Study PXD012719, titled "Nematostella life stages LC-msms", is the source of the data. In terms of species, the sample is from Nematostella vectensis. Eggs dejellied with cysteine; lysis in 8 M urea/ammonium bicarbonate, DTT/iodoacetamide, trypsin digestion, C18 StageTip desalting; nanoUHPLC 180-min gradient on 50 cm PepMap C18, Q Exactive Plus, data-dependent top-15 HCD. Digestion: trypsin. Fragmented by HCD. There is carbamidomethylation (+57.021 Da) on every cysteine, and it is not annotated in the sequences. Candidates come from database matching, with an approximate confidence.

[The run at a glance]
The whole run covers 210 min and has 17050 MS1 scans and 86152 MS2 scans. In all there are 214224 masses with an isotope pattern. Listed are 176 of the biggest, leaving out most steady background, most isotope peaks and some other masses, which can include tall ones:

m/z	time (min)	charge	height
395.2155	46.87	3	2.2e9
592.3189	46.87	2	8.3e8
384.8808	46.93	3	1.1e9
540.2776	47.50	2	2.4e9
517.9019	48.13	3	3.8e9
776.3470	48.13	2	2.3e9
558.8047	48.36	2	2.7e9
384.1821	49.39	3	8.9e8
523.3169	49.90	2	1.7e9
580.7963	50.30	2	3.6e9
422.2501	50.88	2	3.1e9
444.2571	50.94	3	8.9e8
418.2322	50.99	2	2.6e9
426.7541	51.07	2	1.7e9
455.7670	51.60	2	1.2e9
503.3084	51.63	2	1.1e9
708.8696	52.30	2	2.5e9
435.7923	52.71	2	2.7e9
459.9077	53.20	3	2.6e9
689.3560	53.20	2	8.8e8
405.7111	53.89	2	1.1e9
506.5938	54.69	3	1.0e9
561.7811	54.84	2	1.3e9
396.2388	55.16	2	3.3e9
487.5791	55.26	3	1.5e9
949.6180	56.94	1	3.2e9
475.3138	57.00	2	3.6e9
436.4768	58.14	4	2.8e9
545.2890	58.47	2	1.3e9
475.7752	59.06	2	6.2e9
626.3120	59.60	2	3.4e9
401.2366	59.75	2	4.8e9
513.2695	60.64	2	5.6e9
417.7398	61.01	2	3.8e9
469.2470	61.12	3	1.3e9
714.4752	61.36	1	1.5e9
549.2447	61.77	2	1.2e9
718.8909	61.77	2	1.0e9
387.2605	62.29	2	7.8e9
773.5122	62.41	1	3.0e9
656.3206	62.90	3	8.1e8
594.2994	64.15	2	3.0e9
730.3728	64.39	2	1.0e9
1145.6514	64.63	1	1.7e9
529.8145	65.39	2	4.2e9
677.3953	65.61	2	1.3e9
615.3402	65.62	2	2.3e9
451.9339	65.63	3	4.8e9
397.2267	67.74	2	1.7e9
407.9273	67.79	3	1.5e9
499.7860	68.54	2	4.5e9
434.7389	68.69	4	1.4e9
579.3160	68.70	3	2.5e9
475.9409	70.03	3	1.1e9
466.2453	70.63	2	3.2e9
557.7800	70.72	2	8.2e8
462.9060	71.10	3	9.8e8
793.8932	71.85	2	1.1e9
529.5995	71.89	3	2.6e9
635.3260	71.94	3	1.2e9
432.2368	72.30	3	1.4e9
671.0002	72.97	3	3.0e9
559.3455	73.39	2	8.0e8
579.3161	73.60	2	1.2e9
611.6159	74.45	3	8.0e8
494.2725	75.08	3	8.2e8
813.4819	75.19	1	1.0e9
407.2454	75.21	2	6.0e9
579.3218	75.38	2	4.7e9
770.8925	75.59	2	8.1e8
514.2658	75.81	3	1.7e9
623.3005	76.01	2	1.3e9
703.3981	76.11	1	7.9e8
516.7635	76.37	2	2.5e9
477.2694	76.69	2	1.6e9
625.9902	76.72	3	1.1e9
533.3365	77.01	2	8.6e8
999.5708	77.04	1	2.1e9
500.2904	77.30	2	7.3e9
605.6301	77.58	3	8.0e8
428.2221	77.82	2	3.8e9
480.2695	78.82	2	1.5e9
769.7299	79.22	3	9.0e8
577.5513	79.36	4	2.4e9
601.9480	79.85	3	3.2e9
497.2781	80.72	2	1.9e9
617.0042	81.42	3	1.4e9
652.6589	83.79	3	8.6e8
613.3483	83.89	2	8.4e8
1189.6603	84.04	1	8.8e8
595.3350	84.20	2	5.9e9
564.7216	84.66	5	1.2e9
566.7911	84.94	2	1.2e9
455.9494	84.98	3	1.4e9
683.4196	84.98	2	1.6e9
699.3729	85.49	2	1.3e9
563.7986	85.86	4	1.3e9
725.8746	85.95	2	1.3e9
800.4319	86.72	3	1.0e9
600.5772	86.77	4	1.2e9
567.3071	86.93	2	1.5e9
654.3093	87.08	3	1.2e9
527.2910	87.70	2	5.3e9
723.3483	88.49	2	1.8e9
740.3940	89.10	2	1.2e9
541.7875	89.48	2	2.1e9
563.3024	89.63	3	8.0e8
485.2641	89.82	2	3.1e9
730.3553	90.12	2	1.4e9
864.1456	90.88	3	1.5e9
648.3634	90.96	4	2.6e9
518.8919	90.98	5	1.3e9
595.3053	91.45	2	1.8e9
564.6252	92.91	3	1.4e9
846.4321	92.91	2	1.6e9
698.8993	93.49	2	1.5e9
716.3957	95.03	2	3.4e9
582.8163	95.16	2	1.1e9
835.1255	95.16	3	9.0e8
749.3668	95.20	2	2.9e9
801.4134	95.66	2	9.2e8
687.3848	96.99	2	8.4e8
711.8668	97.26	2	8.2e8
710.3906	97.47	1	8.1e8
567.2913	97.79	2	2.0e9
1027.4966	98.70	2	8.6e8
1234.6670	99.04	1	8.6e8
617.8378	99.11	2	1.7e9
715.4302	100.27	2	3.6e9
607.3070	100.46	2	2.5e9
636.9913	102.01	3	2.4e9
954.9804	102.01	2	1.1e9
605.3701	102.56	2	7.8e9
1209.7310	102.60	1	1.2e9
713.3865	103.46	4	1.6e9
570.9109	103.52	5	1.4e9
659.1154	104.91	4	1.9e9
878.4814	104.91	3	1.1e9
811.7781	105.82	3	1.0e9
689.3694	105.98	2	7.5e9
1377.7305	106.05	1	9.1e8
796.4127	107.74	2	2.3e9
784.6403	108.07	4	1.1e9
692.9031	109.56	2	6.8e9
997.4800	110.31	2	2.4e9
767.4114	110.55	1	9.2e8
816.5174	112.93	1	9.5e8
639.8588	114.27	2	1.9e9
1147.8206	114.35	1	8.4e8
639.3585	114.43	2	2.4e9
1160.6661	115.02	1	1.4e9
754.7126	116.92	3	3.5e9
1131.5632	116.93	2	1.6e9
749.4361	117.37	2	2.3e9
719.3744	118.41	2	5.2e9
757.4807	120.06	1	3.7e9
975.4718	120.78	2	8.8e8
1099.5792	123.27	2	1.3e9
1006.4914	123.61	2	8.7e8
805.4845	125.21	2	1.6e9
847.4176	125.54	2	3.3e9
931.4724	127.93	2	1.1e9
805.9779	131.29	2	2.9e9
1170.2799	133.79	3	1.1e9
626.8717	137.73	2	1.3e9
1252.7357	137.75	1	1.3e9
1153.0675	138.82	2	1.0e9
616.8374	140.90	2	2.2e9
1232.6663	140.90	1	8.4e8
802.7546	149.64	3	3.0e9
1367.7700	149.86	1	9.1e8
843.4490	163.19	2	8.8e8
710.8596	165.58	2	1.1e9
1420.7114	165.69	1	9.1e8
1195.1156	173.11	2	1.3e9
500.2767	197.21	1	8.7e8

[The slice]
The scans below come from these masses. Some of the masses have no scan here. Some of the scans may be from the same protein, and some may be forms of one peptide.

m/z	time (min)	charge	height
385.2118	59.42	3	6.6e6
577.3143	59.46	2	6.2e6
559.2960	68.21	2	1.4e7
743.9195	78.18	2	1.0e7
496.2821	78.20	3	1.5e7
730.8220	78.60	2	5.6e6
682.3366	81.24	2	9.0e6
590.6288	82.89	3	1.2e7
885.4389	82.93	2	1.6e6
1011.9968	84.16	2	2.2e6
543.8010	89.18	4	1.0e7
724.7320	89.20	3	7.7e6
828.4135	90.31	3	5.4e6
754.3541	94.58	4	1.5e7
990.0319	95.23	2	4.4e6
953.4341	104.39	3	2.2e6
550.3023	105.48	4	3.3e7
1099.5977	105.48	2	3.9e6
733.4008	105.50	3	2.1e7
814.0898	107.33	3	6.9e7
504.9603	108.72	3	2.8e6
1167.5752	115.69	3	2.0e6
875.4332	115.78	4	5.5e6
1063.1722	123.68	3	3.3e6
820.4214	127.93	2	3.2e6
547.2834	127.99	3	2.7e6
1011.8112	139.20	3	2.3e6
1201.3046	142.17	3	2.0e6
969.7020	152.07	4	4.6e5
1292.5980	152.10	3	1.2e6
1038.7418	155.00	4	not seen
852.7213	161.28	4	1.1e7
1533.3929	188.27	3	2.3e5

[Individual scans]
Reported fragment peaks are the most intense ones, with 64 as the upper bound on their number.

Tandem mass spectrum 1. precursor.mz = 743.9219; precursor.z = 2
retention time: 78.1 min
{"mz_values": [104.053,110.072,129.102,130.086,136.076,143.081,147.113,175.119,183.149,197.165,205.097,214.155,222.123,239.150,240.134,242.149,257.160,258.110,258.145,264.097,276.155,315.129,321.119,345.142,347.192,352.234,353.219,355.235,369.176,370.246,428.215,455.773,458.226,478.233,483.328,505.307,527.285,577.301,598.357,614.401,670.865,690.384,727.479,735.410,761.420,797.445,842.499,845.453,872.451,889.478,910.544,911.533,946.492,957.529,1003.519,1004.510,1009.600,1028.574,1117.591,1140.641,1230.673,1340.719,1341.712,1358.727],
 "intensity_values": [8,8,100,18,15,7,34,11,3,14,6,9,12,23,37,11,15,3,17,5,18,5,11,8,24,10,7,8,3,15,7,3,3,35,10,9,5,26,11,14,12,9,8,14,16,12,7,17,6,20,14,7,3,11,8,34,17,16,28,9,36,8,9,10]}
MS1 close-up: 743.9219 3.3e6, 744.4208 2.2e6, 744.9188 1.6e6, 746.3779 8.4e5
Match: KQLLDQAIVMAEK, 99%
From: Dolichyl-diphosphooligosaccharide--protein glycosyltransferase subunit 1 (NEMVEDRAFT_v1g241029, A7RVR9)
Peak annotations: y1-H2O (129.102), b2-NH3 (240.134), y11 (1230.673), y4 (478.233), y1 (147.113), y9 (1004.510), y10 (1117.591), y5 (577.301), y3 (347.192), b2-H2O (239.150), y8 (889.478), y2 (276.155), y1-NH3 (130.086), b9 (1009.600), y2-H2O (258.145), y7 (761.420), b3 (370.246), b2 (257.160), b8 (910.544), precursor-NH3 2+ (735.410), b12 2+ (670.865), b7 (797.445), b5 (598.357), internal QL (242.149), b3-H2O (352.234), y12 (1358.727), b4 (483.328), y6 (690.384), b10 (1140.641), y12-NH3 (1341.712), b9 2+ (505.307), internal QL-CO (214.155), imm. M (104.053), b12 (1340.719), internal QLL (355.235), internal LDQA (428.215), b3-NH3 (353.219), y8-NH3 (872.451), internal DQA (315.129), b8 2+ (455.773)

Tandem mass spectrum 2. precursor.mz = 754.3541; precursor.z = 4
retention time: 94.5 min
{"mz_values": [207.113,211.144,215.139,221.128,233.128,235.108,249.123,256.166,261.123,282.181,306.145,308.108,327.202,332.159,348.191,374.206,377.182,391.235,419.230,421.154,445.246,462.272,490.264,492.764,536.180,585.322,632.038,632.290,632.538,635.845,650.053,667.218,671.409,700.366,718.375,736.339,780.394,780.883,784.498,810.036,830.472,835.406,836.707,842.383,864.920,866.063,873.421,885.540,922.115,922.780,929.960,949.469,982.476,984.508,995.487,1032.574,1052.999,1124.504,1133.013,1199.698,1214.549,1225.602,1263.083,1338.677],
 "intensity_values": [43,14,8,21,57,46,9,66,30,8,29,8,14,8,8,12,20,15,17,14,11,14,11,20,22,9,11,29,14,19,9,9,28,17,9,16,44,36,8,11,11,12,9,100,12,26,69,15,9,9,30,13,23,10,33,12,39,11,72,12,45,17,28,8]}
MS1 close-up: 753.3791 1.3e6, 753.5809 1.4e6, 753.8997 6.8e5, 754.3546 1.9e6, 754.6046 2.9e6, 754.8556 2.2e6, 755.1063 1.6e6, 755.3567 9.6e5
Match: ALAYAPYCDMLWCETGKPNIEEARR, 99%
From: isocitrate lyase (NEMVEDRAFT_v1g179675, A7RM89)
Peak annotations: y20 3+ (842.383), y18 2+ (1133.013), y14 2+ (873.421), b3 (256.166), internal PY-CO (233.128), internal AY (235.108), y19 2+ (1214.549), internal AY-CO (207.113), y17 2+ (1052.999), y16 2+ (995.487), internal PY (261.123), y15 2+ (929.960), internal AYA (306.145), y20 2+ (1263.083), y21 3+ (866.063), internal PYCD (536.180), y8 2+ (492.764), y11 2+ (635.845), b4 (419.230), y12 2+ (700.366), a4 (391.235), a5 (462.272), internal PYC (421.154), y18-NH3 2+ (1124.504), y19 3+ (810.036), b5 (490.264), y10 2+ (585.322), internal PYCDM (667.218), internal YAP (332.159), internal LAY (348.191)

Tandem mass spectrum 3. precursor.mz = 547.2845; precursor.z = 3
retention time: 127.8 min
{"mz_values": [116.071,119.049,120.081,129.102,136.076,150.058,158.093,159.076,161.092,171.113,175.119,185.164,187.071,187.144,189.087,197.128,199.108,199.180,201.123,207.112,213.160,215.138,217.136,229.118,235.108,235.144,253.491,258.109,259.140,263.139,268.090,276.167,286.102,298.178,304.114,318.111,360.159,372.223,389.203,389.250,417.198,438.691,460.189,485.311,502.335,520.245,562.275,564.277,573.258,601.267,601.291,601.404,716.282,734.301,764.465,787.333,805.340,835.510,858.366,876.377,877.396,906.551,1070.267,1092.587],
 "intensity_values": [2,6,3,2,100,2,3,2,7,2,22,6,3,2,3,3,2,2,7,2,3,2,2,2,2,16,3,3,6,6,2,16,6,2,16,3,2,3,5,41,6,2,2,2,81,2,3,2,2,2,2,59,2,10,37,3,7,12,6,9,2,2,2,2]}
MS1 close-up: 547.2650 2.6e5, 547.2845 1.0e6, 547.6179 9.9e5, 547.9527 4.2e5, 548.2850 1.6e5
Match: TSDIMADAAYVILTR, 99%
From: Hydroxysteroid dehydrogenase-like protein 2 (NEMVEDRAFT_v1g184356, A7S138)
Peak annotations: imm. Y (136.076), y4 (502.335), y5 (601.404), y3 (389.250), y6 (764.465), y1 (175.119), internal YV-CO (235.144), y2 (276.167), b3 (304.114), y7 (835.510), b7 (734.301), b9 (876.377), internal DI-CO (201.123), b8 (805.340), a2 (161.092), b9-H2O (858.366), y2-NH3 (259.140), internal VI-CO (185.164), b4 (417.198), b3-H2O (286.102), internal YV (263.139), a4 (389.203), y3-NH3 (372.223), internal LT-H2O (197.128), internal MAD (318.111), b2 (189.087), internal VI (213.160), b8-H2O (787.333), y1-NH3 (158.093), internal AD (187.071), internal ADA (258.109), internal LT (215.138), internal DI (229.118), internal LT-CO (187.144), internal AY (235.108), internal DIM (360.159), internal AD-CO (159.076), y4-NH3 (485.311), internal AY-CO (207.112), b6-H2O (601.267)

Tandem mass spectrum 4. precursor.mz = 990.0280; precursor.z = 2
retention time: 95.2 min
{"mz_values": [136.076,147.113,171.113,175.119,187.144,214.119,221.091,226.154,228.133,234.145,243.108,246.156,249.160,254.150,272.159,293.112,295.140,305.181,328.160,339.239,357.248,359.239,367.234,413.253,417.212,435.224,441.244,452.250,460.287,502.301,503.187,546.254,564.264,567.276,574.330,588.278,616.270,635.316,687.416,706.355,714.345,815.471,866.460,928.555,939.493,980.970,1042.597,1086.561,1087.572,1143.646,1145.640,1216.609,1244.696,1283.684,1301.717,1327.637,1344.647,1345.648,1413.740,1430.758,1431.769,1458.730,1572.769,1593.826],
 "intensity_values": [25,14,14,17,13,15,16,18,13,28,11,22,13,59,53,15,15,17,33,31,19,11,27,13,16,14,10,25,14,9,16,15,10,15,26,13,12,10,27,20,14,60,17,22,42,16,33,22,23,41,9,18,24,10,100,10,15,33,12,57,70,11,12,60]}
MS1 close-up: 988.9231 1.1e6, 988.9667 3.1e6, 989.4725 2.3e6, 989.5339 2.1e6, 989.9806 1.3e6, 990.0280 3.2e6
Match: IGTIYEGTTNIQLNTIAR as its M+1 isotope, 90%
From: Short/branched chain specific acyl-CoA dehydrogenase, mitochondrial (NEMVEDRAFT_v1g118418, A7SHB8)
Peak annotations: y12 (1301.717), y13 isotope (1431.769), y7 (815.471), y14 (1593.826), b3-H2O (254.150), y13 (1430.758), b3 (272.159), y10 (1143.646), y9 (1042.597), b4-H2O (367.234), y6 (687.416), y5 (574.330), imm. Y (136.076), y11 (1244.696), y2 (246.156), y8 (928.555), y1 (175.119), internal YE (293.112), internal GTIY (435.224), y4 (460.287), b2 (171.113), internal NI (228.133), y13-NH3 (1413.740), y3 (359.239)

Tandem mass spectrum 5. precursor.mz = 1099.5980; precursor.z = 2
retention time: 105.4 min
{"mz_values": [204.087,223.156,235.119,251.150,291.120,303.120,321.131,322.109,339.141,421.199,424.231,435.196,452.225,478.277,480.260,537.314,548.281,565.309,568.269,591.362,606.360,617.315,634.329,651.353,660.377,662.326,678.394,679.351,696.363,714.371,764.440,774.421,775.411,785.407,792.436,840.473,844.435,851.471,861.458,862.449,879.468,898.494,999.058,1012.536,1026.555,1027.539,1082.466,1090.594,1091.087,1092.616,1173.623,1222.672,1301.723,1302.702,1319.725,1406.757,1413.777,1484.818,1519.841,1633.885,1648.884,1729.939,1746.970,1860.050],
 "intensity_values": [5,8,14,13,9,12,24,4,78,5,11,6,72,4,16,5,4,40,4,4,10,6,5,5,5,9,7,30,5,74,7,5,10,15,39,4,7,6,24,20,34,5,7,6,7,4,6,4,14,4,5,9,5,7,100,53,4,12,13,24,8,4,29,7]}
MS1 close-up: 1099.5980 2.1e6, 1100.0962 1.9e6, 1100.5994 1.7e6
Match: NSHILNLSPPLNLAPHWFK, 99%
From: Hydroxysteroid dehydrogenase-like protein 2 (NEMVEDRAFT_v1g184356, A7S138)
Peak annotations: y11 (1319.725), b3 (339.141), y5 (714.371), b4 (452.225), y12 (1406.757), b5 (565.309), b7 (792.436), b8 (879.468), b6 (679.351), y15 (1746.970), b3-H2O (321.131), b8-H2O (861.458), y14 (1633.885), b8-NH3 (862.449), y3 (480.260), y6 (785.407), internal PH (235.119), precursor-NH3 2+ (1091.087), internal HI (251.150), y13 (1519.841), b14 (1484.818), a4 (424.231), b7-NH3 (775.411), internal PPLNLA (606.360), y10 (1222.672), b6-NH3 (662.326), internal HI-CO (223.156), a7 (764.440), y16 (1860.050), y11-NH3 (1302.702), y17 2+ (999.058), y8 (1012.536), a8 (851.471), y4 (617.315), b4-NH3 (435.196), internal PHW (421.199), a5 (537.314), b7-H2O (774.421), y7 (898.494), a6 (651.353), internal PHWF (568.269), internal HILN (478.277), y15-NH3 (1729.939), b13 (1413.777), precursor-H2O 2+ (1090.594), b5-NH3 (548.281)

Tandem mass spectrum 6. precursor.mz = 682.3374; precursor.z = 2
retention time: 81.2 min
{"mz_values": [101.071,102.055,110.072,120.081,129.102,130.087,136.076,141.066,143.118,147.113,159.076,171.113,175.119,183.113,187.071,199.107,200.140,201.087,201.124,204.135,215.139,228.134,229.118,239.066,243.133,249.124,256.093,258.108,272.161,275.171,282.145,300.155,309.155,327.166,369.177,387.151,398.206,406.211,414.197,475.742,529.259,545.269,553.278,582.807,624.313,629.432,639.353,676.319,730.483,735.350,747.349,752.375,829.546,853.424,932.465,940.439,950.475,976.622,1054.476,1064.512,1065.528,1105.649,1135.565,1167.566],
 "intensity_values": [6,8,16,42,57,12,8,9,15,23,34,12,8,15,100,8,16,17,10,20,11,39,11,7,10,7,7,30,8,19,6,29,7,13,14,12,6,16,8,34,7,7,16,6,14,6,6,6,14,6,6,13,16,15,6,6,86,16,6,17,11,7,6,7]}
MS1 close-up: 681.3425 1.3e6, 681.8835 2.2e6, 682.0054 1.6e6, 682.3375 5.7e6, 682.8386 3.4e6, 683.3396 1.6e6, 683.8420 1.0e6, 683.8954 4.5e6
Match: GQ(+0.98)LNPTQAFMAGK, 98%
From: Hydroxysteroid dehydrogenase-like protein 2 (NEMVEDRAFT_v1g184356, A7S138)
Peak annotations: b2 (187.071), y9 (950.475), y1-H2O (129.102), imm. F (120.081), internal LN (228.134), y9 2+ (475.742), a2 (159.076), b3 (300.155), y1 (147.113), y2 (204.135), y3 (275.171), y10 (1064.512), internal LN-CO (200.140), y5 (553.278), y4 (406.211), y8 (853.424), y6 (624.313), internal PTQ (327.166), y7 (752.375), y1-NH3 (130.087), internal PT-CO (171.113), internal Q(+0.98)L-CO (215.139), internal Q(+0.98)L (243.133), a3 (272.161), internal PT (199.107), b4 (414.197), internal PTQ-H2O (309.155), internal PTQAF (545.269), imm. Q (101.071), b3-H2O (282.145), y9-H2O (932.465), y7-NH3 (735.350), internal PTQA (398.206)

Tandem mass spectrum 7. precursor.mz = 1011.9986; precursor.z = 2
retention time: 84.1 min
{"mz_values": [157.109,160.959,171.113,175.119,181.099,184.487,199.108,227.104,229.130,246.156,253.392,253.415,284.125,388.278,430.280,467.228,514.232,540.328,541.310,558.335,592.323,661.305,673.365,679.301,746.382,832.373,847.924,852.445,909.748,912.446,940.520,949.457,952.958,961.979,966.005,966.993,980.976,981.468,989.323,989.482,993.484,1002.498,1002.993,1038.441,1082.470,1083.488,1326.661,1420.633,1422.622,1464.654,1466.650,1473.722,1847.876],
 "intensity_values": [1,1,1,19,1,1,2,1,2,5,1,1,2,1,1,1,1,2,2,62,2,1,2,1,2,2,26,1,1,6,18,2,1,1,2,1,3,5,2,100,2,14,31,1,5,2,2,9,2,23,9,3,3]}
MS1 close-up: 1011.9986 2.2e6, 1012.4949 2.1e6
Match: TPEGFFCSRPGLDQAIAR as its M+1 isotope, 99%
From: isocitrate lyase (NEMVEDRAFT_v1g179675, A7RM89)
Peak annotations: y5 (558.335), precursor-NH3 2+ (1002.993), y15 2+ (847.924), b13 (1464.654), y1 (175.119), y9 (940.520), precursor-H2O 2+ (1002.498), y16 2+ (912.446), b9 (1082.470), y2 (246.156), b17 (1847.876), y13-NH3 (1473.722), y2-NH3 (229.130), y12-NH3 (1326.661), y6 (673.365), b2 (199.108), b15 2+ (832.373), y5-NH3 (541.310), internal PEG (284.125), b6 (679.301), b6-H2O (661.305), a2 (171.113), b5-H2O (514.232), internal PE (227.104), y4 (430.280), b2-H2O (181.099), y1-H2O (157.109)

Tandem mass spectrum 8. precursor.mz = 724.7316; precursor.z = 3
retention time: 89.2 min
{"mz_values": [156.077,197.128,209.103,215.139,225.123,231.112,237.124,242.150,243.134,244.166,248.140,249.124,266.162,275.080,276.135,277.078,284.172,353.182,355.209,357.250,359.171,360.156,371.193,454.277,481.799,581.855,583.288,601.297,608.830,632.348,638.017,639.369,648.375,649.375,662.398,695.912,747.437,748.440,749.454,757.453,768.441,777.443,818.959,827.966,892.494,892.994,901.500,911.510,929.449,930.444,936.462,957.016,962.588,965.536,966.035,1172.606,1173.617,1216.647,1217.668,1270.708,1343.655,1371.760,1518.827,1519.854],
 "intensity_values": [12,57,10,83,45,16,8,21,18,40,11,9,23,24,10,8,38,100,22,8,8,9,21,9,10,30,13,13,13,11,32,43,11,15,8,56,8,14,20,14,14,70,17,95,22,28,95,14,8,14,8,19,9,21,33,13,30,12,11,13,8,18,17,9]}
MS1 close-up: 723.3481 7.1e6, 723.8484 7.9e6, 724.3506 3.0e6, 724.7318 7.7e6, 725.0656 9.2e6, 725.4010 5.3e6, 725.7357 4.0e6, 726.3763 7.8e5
Match: ELQFTYLDTVGRPVVVAHK, 99%
From: Dolichyl-diphosphooligosaccharide--protein glycosyltransferase subunit 1 (NEMVEDRAFT_v1g241029, A7RVR9)
Peak annotations: b3-H2O (353.182), y15 2+ (827.966), y16 2+ (901.500), a2 (215.139), y14 2+ (777.443), internal PV (197.128), y13 2+ (695.912), b2-H2O (225.123), y12 2+ (639.369), y2 (284.172), y17 2+ isotope (966.035), y11 2+ (581.855), y16-NH3 2+ (892.994), y2-H2O (266.162), y3 (355.209), y16-H2O 2+ (892.494), b3 (371.193), internal LQ (242.150), y17 2+ (965.536), y17-NH3 2+ (957.016), b2 (243.134), y15-H2O 2+ (818.959), internal FT-H2O (231.112), y14-H2O 2+ (768.441), b5-H2O (601.297), internal QF-CO (248.140), internal AH (209.103), y9 2+ (481.799), internal QF (276.135), y4 (454.277), internal FT (249.124), y9 (962.588)

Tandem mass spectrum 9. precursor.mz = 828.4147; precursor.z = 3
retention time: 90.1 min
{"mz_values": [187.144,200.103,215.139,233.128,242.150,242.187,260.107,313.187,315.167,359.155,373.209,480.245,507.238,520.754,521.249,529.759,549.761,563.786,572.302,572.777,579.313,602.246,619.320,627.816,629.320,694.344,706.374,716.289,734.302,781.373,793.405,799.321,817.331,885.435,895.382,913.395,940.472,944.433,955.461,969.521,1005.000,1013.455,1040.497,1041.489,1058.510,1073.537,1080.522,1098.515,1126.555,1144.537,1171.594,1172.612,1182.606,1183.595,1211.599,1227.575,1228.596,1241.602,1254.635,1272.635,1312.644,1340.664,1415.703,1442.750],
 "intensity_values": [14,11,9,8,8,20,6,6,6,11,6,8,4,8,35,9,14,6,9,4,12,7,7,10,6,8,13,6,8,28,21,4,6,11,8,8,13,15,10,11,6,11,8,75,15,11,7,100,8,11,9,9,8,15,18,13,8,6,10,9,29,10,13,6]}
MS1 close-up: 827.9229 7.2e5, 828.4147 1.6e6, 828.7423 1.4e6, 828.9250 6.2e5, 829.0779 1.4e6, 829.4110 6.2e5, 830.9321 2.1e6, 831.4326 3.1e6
Match: LKPSSQSDNTITLGPYSDVDAFK, 99%
From: Dolichyl-diphosphooligosaccharide--protein glycosyltransferase subunit 1 (NEMVEDRAFT_v1g241029, A7RVR9)
Peak annotations: y10 (1098.515), y9 (1041.489), y9 2+ (521.249), y12 (1312.644), y7 (781.373), b2 (242.187), y11 (1211.599), b10 (1058.510), y8 (944.433), internal TI-CO (187.144), y10 2+ (549.761), y5 (579.313), b12-H2O 2+ (627.816), b12-H2O (1254.635), b12 (1272.635), b10 2+ (529.759), b11 (1171.594), internal TI (215.139), b10-H2O (1040.497), y6 (694.344), b10-H2O 2+ (520.754), y4 (480.245), internal PSSQSD (602.246), b14 (1442.750), internal KPS (313.187)

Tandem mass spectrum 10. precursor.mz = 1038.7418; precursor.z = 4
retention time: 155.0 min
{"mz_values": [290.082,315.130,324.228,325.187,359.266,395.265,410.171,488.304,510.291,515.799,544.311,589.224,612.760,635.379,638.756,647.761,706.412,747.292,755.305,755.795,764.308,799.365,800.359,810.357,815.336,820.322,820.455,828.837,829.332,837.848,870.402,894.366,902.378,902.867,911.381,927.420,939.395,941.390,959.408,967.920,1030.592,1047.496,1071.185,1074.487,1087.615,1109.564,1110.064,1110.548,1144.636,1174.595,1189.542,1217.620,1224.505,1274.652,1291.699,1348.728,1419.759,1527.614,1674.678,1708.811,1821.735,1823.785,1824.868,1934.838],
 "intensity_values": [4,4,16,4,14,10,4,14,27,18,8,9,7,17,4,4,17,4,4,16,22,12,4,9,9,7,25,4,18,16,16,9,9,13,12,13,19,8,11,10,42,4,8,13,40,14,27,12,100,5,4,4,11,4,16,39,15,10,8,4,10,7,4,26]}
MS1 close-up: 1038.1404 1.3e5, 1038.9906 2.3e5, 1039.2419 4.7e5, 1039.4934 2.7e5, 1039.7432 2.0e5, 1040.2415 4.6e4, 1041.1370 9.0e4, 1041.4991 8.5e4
Match: ADQINHMEGNNSTDFFLPILADCEAGFGGPLNAFELVK, 99%
From: isocitrate lyase (NEMVEDRAFT_v1g179675, A7RM89)
Peak annotations: y11 (1144.636), y9 (1030.592), y10 (1087.615), y13 (1348.728), y21 2+ isotope (1110.064), internal PILAD (510.291), b17 (1934.838), y7 (820.455), b14 2+ (764.308), b8 (939.395), b15-NH3 2+ (829.332), y9 2+ (515.799), y5 (635.379), y6 (706.412), b15 2+ (837.848), internal LPI (324.228), y12 (1291.699), b14-NH3 2+ (755.795), y14 (1419.759), y21 2+ (1109.564), y3 (359.266), y4 (488.304), b16-NH3 2+ (902.867), b16 2+ (911.381), b17-NH3 2+ (959.408), b11 (1224.505), b17 2+ (967.920), internal PILA (395.265), b14 (1527.614), b16 (1821.735), b16-H2O 2+ (902.378), b7 (810.357), y10 2+ (544.311), b15 (1674.678), b11 2+ (612.760), b3 (315.130), b14-H2O 2+ (755.305), b15-H2O 2+ (828.837), internal PLN (325.187), internal DFF (410.171), b12-NH3 2+ (647.761), internal CE (290.082)

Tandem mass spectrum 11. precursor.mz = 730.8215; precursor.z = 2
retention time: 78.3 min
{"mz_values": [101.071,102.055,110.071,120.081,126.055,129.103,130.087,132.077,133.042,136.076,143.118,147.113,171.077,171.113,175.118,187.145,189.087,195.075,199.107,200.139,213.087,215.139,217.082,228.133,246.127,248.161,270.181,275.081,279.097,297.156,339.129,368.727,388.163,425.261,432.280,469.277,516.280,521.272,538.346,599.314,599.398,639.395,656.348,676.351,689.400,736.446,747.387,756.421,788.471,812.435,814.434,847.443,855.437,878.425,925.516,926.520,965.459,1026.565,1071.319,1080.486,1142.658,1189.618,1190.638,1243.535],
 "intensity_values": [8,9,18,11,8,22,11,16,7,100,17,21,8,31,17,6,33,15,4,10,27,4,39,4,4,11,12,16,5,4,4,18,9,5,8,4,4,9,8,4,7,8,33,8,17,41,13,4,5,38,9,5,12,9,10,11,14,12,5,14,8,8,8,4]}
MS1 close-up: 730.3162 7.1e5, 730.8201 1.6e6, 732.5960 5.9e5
Match: SEYDSMAEDALTK as its M+1 isotope, 99%
From: Tetratricopeptide repeat protein 5 OB fold domain-containing protein (NEMVEDRAFT_v1g240124, A7RRB4)
Peak annotations: imm. Y (136.076), b2 (217.082), a2 (189.087), y1-H2O (129.103), y1 (147.113), y9 (965.459), y10 (1080.486), y7 (747.387), y1-NH3 (130.087), y2 (248.161), imm. E (102.055), y8 (878.425), y4 (432.280), y6 (676.351), y11 (1243.535)

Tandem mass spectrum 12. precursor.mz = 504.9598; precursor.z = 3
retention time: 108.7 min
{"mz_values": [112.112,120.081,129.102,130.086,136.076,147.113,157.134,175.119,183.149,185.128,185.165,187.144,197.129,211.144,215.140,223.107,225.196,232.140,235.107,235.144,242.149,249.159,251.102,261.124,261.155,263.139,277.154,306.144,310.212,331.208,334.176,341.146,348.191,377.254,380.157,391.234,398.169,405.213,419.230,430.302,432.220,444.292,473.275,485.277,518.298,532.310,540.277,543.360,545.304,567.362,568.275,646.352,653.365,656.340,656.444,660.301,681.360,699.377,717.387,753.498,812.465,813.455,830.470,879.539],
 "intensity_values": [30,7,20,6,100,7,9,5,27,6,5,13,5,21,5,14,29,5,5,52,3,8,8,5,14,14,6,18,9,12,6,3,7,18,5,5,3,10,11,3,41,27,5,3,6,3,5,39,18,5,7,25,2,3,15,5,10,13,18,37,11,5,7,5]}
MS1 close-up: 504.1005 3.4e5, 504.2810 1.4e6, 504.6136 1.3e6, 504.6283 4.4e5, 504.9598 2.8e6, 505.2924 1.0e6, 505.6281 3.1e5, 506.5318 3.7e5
Match: LAADTMGVPLVIVGR as its M+1 isotope, 99%
From: isocitrate lyase (NEMVEDRAFT_v1g179675, A7RM89)
Peak annotations: y5 (543.360), y7 (753.498), y4 (444.292), y7 2+ (377.254), y6 (656.444), y3 (331.208), a2 (157.134), internal VPL (310.212), b2 (185.128), b7 (660.301), y2 (232.140), y1 (175.119)

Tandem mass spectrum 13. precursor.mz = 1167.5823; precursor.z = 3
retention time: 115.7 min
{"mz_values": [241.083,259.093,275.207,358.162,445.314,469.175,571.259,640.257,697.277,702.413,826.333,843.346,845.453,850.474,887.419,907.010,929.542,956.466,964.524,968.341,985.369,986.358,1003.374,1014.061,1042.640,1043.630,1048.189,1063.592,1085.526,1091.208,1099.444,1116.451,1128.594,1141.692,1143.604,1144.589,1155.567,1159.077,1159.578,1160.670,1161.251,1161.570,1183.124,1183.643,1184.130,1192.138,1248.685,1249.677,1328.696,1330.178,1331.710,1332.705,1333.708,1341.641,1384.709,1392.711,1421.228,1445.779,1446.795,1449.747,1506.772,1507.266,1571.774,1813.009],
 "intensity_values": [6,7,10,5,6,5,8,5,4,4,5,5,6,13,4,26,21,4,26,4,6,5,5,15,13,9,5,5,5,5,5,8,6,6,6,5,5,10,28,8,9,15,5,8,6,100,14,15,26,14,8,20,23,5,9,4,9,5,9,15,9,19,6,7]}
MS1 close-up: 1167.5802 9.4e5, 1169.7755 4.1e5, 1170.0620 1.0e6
Match: EVEENGGQCLPCVVDIRDESAVLGAVQEAVKK as its M+2 isotope, 98%
From: Hydroxysteroid dehydrogenase-like protein 2 (NEMVEDRAFT_v1g184356, A7S138)
Peak annotations: y22 2+ (1192.138), y18 2+ (964.524), y17 2+ (907.010), y24 2+ (1328.696), y9 (929.542), y28 2+ isotope (1507.266), y19 2+ (1014.061), y27 2+ (1449.747), y23 2+ (1248.685), y16 2+ (850.474), y10 (1042.640), y2 (275.207), y28 2+ (1506.772), y26 2+ (1421.228), precursor-NH3 3+ (1161.251), b10 (1116.451), y22-NH3 2+ (1183.643), internal EE (259.093), y17 (1813.009), b9-H2O (985.369), internal EE-H2O (241.083), y11 (1141.692), y4 (445.314), y21 2+ (1143.604), b10-NH3 (1099.444), b6-H2O (640.257), b8-NH3 (826.333), b3 (358.162), b8 (843.346), y22-H2O 2+ (1183.124), b9-NH3 (986.358), y20 2+ (1063.592), b9 (1003.374), b7-H2O (697.277), y6 (702.413), y25 2+ (1392.711)

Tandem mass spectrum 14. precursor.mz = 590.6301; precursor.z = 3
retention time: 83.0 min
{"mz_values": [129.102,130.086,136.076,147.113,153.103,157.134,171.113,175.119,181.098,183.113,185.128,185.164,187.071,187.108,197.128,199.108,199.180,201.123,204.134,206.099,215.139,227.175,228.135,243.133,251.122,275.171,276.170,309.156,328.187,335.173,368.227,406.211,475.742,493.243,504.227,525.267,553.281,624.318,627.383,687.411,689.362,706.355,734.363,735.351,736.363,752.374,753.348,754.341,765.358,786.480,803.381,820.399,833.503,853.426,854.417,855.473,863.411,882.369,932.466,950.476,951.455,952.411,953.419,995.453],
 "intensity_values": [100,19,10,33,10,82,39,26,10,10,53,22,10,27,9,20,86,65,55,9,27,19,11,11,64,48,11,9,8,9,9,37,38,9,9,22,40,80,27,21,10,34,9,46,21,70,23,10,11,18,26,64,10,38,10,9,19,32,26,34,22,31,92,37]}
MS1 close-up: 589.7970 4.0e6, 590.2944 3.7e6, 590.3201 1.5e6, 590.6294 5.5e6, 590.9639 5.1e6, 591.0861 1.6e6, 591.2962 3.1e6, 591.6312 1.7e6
Compared with scan 6, the neutral mass is about 406.21 Da heavier. The peaks in common include that scan's y3, y4, y5, y6, y7, y8, y9 and y9 2+. Moved by the same mass: scan 6's b3 to 706.355 (b6 here), b4 to 820.399 (b7 here).
Match: MFKGQ(+0.98)LNPTQAFMAGK, 85%; or MFKGQLN(+0.98)PTQAFMAGK, 5%
The site of the modification is ambiguous.
From: Hydroxysteroid dehydrogenase-like protein 2 (NEMVEDRAFT_v1g184356, A7S138)
Peak annotations, taking the likeliest candidate: y1-H2O (129.102), y6 (624.318), y7 (752.374), b7 (820.399), a2 (251.122), y2 (204.134), y3 (275.171), y7-NH3 (735.351), y5 (553.281), internal PT-CO (171.113), y9 2+ (475.742), y8 (853.426), y4 (406.211), y9 (950.476), b6 (706.355), y1 (147.113), y2-NH3 (187.108), internal Q(+0.98)L-CO (215.139), b7-NH3 (803.381), y9-H2O (932.466), internal PT (199.108), y1-NH3 (130.086), internal Q(+0.98)L (243.133), internal FK (276.170), internal LN (228.135), internal PT-H2O (181.098), internal GQ(+0.98) (187.071)

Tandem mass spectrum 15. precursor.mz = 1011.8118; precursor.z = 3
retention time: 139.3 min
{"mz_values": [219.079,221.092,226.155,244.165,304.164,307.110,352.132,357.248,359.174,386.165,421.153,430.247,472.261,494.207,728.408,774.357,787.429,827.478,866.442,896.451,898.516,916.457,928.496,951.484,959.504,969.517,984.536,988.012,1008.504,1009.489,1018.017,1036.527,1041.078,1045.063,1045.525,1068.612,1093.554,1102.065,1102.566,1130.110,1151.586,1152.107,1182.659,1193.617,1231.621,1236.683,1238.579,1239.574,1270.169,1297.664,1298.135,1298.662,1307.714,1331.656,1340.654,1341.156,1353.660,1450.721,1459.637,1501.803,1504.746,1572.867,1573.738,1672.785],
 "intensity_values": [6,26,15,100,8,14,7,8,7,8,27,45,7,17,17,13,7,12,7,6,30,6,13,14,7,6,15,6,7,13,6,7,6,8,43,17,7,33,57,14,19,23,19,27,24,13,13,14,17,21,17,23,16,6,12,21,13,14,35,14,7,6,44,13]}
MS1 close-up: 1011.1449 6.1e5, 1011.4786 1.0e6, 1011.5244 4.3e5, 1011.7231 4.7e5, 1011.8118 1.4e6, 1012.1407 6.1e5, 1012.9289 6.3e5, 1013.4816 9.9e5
Match: YGMSMCVLGMAEEFKDDGIAVNALWPK as its M+1 isotope, 99%
From: Hydroxysteroid dehydrogenase-like protein 2 (NEMVEDRAFT_v1g184356, A7S138)
Peak annotations: y2 (244.165), y20 2+ (1102.566), y3 (430.247), y8 (898.516), b4-H2O (421.153), b2 (221.092), y12 (1298.662), y21 2+ (1152.107), y24 2+ (1341.156), y6 (728.408), y10 (1068.612), y2-H2O (226.155), y7 (827.478), b3 (352.132), y20-H2O 2+ (1093.554), y18-H2O 2+ (1008.504), y14 2+ (787.429), y16 2+ (916.457)

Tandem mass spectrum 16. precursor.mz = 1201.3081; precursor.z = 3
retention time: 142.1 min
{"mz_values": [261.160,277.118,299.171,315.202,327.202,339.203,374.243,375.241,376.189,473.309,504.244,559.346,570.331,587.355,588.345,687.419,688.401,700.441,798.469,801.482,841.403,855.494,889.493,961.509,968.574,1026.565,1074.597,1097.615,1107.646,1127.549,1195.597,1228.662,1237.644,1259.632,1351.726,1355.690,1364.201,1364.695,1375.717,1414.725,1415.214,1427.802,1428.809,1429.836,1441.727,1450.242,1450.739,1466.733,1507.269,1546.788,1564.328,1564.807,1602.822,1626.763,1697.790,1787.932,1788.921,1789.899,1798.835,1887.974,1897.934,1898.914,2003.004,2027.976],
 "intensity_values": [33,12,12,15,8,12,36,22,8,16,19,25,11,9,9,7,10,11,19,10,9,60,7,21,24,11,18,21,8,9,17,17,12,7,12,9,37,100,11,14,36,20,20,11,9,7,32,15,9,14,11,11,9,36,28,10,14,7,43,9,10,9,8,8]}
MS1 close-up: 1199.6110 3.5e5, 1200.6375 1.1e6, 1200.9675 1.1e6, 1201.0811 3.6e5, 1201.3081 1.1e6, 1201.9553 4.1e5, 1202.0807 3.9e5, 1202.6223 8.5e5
Match: IFLVNLATPLQSGGSVDVSVEEVFAHAMKPFPAK as its M+3 isotope, 75%; or IFLVNLATPLQ(+0.98)SGGSVDVSVEEVFAHAMKPFPAK as its M+2 isotope, 15%
A deamidated peptide is hard to tell from a heavier isotope of the unmodified one.
From: Dolichyl-diphosphooligosaccharide--protein glycosyltransferase subunit 1 (NEMVEDRAFT_v1g241029, A7RVR9)
Peak annotations, taking the likeliest candidate: y26 2+ isotope (1364.695), b8-NH3 (855.494), y26 2+ (1364.201), y27 2+ isotope (1415.214), b3 (374.243), b2 (261.160), y28 2+ isotope (1450.739), b4 (473.309), y3 (315.202), y16 isotope (1788.921), y27 2+ (1414.725), internal NLA (299.171), internal PLQ (339.203), b6 (700.441), b5-NH3 (570.331), y9 (1026.565), y16 (1787.932), b5 (587.355), y28-NH3 2+ (1441.727), b26 2+ (1355.690), internal LVN (327.202), internal EVF (376.189), y6 (687.419), y28 2+ (1450.242), y8 (889.493)

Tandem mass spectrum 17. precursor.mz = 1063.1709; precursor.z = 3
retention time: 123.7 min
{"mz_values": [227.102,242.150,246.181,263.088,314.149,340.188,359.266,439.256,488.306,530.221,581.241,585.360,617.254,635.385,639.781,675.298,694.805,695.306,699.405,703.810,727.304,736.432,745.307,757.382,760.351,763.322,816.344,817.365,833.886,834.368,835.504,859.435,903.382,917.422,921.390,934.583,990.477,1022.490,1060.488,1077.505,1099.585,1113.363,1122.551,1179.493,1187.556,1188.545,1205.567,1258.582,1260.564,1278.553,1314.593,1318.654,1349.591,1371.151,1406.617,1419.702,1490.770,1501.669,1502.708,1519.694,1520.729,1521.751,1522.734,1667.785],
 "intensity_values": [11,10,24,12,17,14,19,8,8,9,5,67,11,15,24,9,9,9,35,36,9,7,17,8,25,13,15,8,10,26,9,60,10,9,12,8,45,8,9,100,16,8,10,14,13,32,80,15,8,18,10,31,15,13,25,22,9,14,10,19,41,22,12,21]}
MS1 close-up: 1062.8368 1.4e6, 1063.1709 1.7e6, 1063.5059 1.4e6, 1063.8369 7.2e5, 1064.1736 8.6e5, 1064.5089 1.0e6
Match: ATSGSGSSGAASGGN(+0.98)VAGLFTKIQSMCDPELVK as its M+2 isotope, 70%; or ATSGSGSSGAASGGNVAGLFTKIQSMCDPELVK as its M+3 isotope, 10%; or ATSGSGSSGAASGGNVAGLFTKIQ(+0.98)SMCDPELVK as its M+2 isotope, 5%
A deamidated peptide is hard to tell from a heavier isotope of the unmodified one.
From: Hydroxysteroid dehydrogenase-like protein 2 (NEMVEDRAFT_v1g184356, A7S138)
Peak annotations, taking the likeliest candidate: y5 (585.360), b23 2+ (990.477), y10-H2O (1188.545), b11 (834.368), y2 (246.181), y3 (359.266), b10-H2O (745.307), b29 2+ (1349.591), b11-H2O (816.344), internal PEL (340.188), b10 (763.322), b12 (921.390), b8-H2O (617.254), b12-H2O (903.382), internal AGL (242.150), b7-H2O (530.221), y9-H2O (1060.488), y4 (488.306), internal PELV (439.256)

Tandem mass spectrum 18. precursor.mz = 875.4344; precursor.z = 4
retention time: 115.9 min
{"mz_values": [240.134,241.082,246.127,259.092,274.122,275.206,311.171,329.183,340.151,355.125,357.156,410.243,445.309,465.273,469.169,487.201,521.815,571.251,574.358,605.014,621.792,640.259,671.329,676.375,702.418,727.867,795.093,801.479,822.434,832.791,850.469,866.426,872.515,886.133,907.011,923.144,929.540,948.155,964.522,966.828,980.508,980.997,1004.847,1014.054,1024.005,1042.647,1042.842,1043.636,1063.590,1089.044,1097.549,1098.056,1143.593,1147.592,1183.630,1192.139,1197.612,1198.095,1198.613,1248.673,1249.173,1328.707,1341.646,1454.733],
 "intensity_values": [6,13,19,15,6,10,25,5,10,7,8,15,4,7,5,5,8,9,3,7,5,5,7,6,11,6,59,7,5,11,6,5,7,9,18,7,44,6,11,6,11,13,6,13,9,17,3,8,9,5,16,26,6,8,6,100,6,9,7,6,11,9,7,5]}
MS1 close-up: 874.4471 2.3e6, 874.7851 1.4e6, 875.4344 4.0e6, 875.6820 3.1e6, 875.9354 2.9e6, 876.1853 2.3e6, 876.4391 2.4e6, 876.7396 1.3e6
Match: EVEENGGQCLPCVVDIRDESAVLGAVQEAVKK, 95%
From: Hydroxysteroid dehydrogenase-like protein 2 (NEMVEDRAFT_v1g184356, A7S138)
Peak annotations: y22 2+ (1192.139), y22 3+ (795.093), y9 (929.540), internal CL-CO (246.127), y17 2+ (907.011), internal EE (259.092), internal EE-H2O (241.082), y19 2+ (1014.054), y6 (702.418), y23 3+ (832.791), y18 2+ (964.522), y23 2+ isotope (1249.173), b3-H2O (340.151), y2 (275.206), y24 3+ (886.133), y20 2+ (1063.590), y24 2+ (1328.707), internal PCVVD (571.251), y10 2+ (521.815), internal PCV (357.156), y7 (801.479), y8 (872.515), y17 3+ (605.014), y9 2+ (465.273), y21 2+ (1143.593), internal CL (274.122), y16 2+ (850.469), y19 3+ (676.375), y27 3+ (966.828), y22-NH3 2+ (1183.630), y23 2+ (1248.673), y28 3+ (1004.847), b4 (487.201), b6-H2O (640.259), y4 (445.309), y5 (574.358)

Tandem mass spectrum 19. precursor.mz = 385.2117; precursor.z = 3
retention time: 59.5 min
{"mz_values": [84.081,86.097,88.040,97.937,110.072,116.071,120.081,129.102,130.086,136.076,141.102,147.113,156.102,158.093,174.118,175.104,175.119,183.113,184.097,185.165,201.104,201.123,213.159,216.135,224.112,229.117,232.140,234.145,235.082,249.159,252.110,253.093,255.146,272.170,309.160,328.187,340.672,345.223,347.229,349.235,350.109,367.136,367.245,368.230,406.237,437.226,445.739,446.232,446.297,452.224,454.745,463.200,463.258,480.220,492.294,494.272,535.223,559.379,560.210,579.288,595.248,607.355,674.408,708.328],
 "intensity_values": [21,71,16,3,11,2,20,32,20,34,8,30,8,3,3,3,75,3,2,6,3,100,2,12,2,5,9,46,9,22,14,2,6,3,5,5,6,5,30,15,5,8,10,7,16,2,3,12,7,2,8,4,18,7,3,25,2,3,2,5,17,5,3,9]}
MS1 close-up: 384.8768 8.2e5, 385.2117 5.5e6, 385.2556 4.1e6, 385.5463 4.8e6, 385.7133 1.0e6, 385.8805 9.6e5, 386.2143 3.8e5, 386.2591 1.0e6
Match: DINHDLVLSK, 99%
From: Dolichyl-diphosphooligosaccharide--protein glycosyltransferase subunit 1 (NEMVEDRAFT_v1g241029, A7RVR9)
Peak annotations: a2 (201.123), imm. L/I (86.097), y2 (234.145), y1-H2O (129.102), y3 (347.229), y1 (147.113), imm. K-NH3 (84.081), y1-NH3 (130.086), y8 2+ (463.258), b5 (595.248), a1 (88.040), y7 2+ (406.237), internal NH (252.110), y2-H2O (216.135), imm. H (110.072), b6 (708.328), y8-NH3 2+ (454.745), internal NHD (367.136), y4 (446.297), b4 (480.220), internal LV-CO (185.165), internal DLV (328.187), b2 (229.117), y6 (674.408), y3 2+ (174.118), y5 (559.379), internal LV (213.159), internal HD (253.093), a4 (452.224)

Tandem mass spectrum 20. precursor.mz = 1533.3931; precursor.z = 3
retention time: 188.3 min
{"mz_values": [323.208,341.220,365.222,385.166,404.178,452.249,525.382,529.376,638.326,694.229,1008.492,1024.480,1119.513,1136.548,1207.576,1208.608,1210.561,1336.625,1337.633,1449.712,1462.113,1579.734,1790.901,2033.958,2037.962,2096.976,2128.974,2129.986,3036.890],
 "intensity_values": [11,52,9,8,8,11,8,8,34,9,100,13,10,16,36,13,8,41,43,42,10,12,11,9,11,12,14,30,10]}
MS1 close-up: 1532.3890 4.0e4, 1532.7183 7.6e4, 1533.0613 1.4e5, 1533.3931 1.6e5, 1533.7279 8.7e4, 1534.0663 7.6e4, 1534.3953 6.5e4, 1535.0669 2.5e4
Match: no peptide assigned

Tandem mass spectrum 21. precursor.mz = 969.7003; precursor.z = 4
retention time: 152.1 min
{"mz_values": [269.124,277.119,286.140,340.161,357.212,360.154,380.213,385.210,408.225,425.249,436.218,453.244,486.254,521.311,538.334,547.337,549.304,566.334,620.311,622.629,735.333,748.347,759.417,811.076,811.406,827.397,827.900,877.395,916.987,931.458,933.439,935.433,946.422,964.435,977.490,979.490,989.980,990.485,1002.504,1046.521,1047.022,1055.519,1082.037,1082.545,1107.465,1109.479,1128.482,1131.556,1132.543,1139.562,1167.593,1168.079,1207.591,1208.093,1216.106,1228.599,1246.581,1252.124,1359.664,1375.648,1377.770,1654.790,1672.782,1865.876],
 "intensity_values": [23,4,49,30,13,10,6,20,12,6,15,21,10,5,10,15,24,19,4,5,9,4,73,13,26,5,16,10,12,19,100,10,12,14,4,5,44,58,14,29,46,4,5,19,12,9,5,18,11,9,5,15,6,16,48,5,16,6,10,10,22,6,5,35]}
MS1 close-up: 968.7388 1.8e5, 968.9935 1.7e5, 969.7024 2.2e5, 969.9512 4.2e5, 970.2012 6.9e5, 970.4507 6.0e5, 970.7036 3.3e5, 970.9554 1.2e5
Match: DIGVTDFESYSCAPGNALLPDFFLDEAGDPDKLMR, 99%
From: Hydroxysteroid dehydrogenase-like protein 2 (NEMVEDRAFT_v1g184356, A7S138)
Peak annotations: y16 2+ (933.439), y6 (759.417), y17 2+ isotope (990.485), b3 (286.140), y22 2+ (1216.106), y18 2+ isotope (1047.022), y17 2+ (989.980), y16 (1865.876), internal APGN (340.161), y18 2+ (1046.521), y22 3+ isotope (811.406), internal PGN (269.124), internal PGNAL (453.244), b4 (385.210), y8 (931.458), internal PGNALL (566.334), y10 (1131.556), y11 (1246.581), y22-NH3 2+ isotope (1208.093), y4 (547.337), b9 (964.435), y9 (1002.504), y22 3+ (811.076), a4 (357.212), b9-H2O (946.422), y12 (1359.664), b5 (486.254), internal PDF (360.154), b8 (877.395), internal PDFFLD (735.333), b10-H2O (1109.479), y6 2+ (380.213), y22-NH3 2+ (1207.591), y19 2+ (1082.037), y16 3+ (622.629), y14 2+ (827.397), y21 2+ (1167.593), b7 (748.347), internal PDFFL (620.311), internal FE (277.119)

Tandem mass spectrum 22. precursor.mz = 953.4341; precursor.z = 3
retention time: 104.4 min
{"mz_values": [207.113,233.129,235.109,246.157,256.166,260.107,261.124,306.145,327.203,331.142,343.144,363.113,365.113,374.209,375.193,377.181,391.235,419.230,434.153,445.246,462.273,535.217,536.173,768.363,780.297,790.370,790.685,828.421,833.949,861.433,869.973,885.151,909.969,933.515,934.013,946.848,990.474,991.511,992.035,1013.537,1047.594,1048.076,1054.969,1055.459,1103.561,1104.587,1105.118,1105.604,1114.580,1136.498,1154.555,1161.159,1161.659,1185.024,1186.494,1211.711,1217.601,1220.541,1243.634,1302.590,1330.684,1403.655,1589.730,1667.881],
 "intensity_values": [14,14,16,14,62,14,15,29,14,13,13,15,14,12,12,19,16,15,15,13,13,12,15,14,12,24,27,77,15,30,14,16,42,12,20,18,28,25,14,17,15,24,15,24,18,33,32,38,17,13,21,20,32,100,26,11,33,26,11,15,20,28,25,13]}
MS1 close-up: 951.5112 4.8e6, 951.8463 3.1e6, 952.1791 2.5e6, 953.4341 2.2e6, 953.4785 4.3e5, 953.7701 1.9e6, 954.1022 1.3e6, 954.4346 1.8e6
Against scan 2, the neutral mass is about 156.11 Da lighter. Shared peaks include scan 2's b3 and b4. Shifted by that mass, divided by the ion's charge: that scan's y18 2+ to 1054.969 (y17 2+ here), y19 2+ to 1136.498 (y18 2+ here), y20 2+ to 1185.024 (y19 2+ here).
Match: ALAYAPYCDMLWCETGKPNIEEAR, 99%
From: isocitrate lyase (NEMVEDRAFT_v1g179675, A7RM89)
Peak annotations: y19 2+ (1185.024), y7 (828.421), b3 (256.166), internal AYA (306.145), y12 (1403.655), y20 2+ (1220.541), y13 (1589.730), b18-H2O 2+ (1055.459), y9 (1013.537), y10 (1114.580), a4 (391.235), y17 2+ (1054.969), b4 (419.230), y2 (246.157), y18 2+ (1136.498), y3 (375.193), y11 (1243.634)

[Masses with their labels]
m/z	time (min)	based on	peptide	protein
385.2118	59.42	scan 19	DINHDLVLSK	Dolichyl-diphosphooligosaccharide--protein glycosyltransferase subunit 1 (A7RVR9)
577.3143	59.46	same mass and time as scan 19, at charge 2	DINHDLVLSK	Dolichyl-diphosphooligosaccharide--protein glycosyltransferase subunit 1 (A7RVR9)
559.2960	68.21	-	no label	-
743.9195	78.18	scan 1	KQLLDQAIVMAEK	Dolichyl-diphosphooligosaccharide--protein glycosyltransferase subunit 1 (A7RVR9)
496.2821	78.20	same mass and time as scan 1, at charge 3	KQLLDQAIVMAEK	Dolichyl-diphosphooligosaccharide--protein glycosyltransferase subunit 1 (A7RVR9)
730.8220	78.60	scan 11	SEYDSMAEDALTK as its M+1 isotope	Tetratricopeptide repeat protein 5 OB fold domain-containing protein (A7RRB4)
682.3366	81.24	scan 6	GQ(+0.98)LNPTQAFMAGK	Hydroxysteroid dehydrogenase-like protein 2 (A7S138)
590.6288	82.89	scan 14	MFKGQ(+0.98)LNPTQAFMAGK (site uncertain)	Hydroxysteroid dehydrogenase-like protein 2 (A7S138)
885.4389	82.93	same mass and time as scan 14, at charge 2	MFKGQ(+0.98)LNPTQAFMAGK (site uncertain)	Hydroxysteroid dehydrogenase-like protein 2 (A7S138)
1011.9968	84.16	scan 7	TPEGFFCSRPGLDQAIAR as its M+1 isotope	isocitrate lyase (A7RM89)
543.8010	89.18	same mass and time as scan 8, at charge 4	ELQFTYLDTVGRPVVVAHK	Dolichyl-diphosphooligosaccharide--protein glycosyltransferase subunit 1 (A7RVR9)
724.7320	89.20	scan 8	ELQFTYLDTVGRPVVVAHK	Dolichyl-diphosphooligosaccharide--protein glycosyltransferase subunit 1 (A7RVR9)
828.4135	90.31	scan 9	LKPSSQSDNTITLGPYSDVDAFK	Dolichyl-diphosphooligosaccharide--protein glycosyltransferase subunit 1 (A7RVR9)
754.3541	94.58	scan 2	ALAYAPYCDMLWCETGKPNIEEARR	isocitrate lyase (A7RM89)
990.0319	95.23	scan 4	IGTIYEGTTNIQLNTIAR as its M+1 isotope	Short/branched chain specific acyl-CoA dehydrogenase, mitochondrial (A7SHB8)
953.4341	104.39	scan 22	ALAYAPYCDMLWCETGKPNIEEAR	isocitrate lyase (A7RM89)
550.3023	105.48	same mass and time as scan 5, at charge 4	NSHILNLSPPLNLAPHWFK	Hydroxysteroid dehydrogenase-like protein 2 (A7S138)
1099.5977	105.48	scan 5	NSHILNLSPPLNLAPHWFK	Hydroxysteroid dehydrogenase-like protein 2 (A7S138)
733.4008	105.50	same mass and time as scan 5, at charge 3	NSHILNLSPPLNLAPHWFK	Hydroxysteroid dehydrogenase-like protein 2 (A7S138)
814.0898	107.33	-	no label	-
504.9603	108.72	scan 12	LAADTMGVPLVIVGR as its M+1 isotope	isocitrate lyase (A7RM89)
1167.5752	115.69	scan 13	EVEENGGQCLPCVVDIRDESAVLGAVQEAVKK as its M+2 isotope	Hydroxysteroid dehydrogenase-like protein 2 (A7S138)
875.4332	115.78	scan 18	EVEENGGQCLPCVVDIRDESAVLGAVQEAVKK	Hydroxysteroid dehydrogenase-like protein 2 (A7S138)
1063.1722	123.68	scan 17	ATSGSGSSGAASGGN(+0.98)VAGLFTKIQSMCDPELVK as its M+2 isotope (uncertain)	Hydroxysteroid dehydrogenase-like protein 2 (A7S138)
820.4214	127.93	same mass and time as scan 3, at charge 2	TSDIMADAAYVILTR	Hydroxysteroid dehydrogenase-like protein 2 (A7S138)
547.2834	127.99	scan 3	TSDIMADAAYVILTR	Hydroxysteroid dehydrogenase-like protein 2 (A7S138)
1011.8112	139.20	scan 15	YGMSMCVLGMAEEFKDDGIAVNALWPK as its M+1 isotope	Hydroxysteroid dehydrogenase-like protein 2 (A7S138)
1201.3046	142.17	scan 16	IFLVNLATPLQSGGSVDVSVEEVFAHAMKPFPAK as its M+3 isotope (uncertain)	Dolichyl-diphosphooligosaccharide--protein glycosyltransferase subunit 1 (A7RVR9)
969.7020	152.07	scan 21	DIGVTDFESYSCAPGNALLPDFFLDEAGDPDKLMR	Hydroxysteroid dehydrogenase-like protein 2 (A7S138)
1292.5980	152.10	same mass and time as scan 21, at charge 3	DIGVTDFESYSCAPGNALLPDFFLDEAGDPDKLMR	Hydroxysteroid dehydrogenase-like protein 2 (A7S138)
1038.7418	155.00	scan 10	ADQINHMEGNNSTDFFLPILADCEAGFGGPLNAFELVK	isocitrate lyase (A7RM89)
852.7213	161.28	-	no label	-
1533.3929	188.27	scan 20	no label	-

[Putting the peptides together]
- Scans 1, 8, 9, 16 and 19: 5 peptides of Dolichyl-diphosphooligosaccharide--protein glycosyltransferase subunit 1 (NEMVEDRAFT_v1g241029, A7RVR9). These scans cover residues 25-34, 109-142, 185-207, 390-408 and 554-566 of its 602 residues.
- Scans 2, 7, 10, 12 and 22: 5 peptides of isocitrate lyase (NEMVEDRAFT_v1g179675, A7RM89). These scans cover residues 121-158, 203-217 and 243-285 of its 428 residues.
- Scans 3, 5, 6, 13, 14, 15, 17, 18 and 21: 8 peptides of Hydroxysteroid dehydrogenase-like protein 2 (NEMVEDRAFT_v1g184356, A7S138). These scans cover residues 59-90, 144-162, 172-198, 220-234, 252-286, 291-323 and 376-391 of its 415 residues.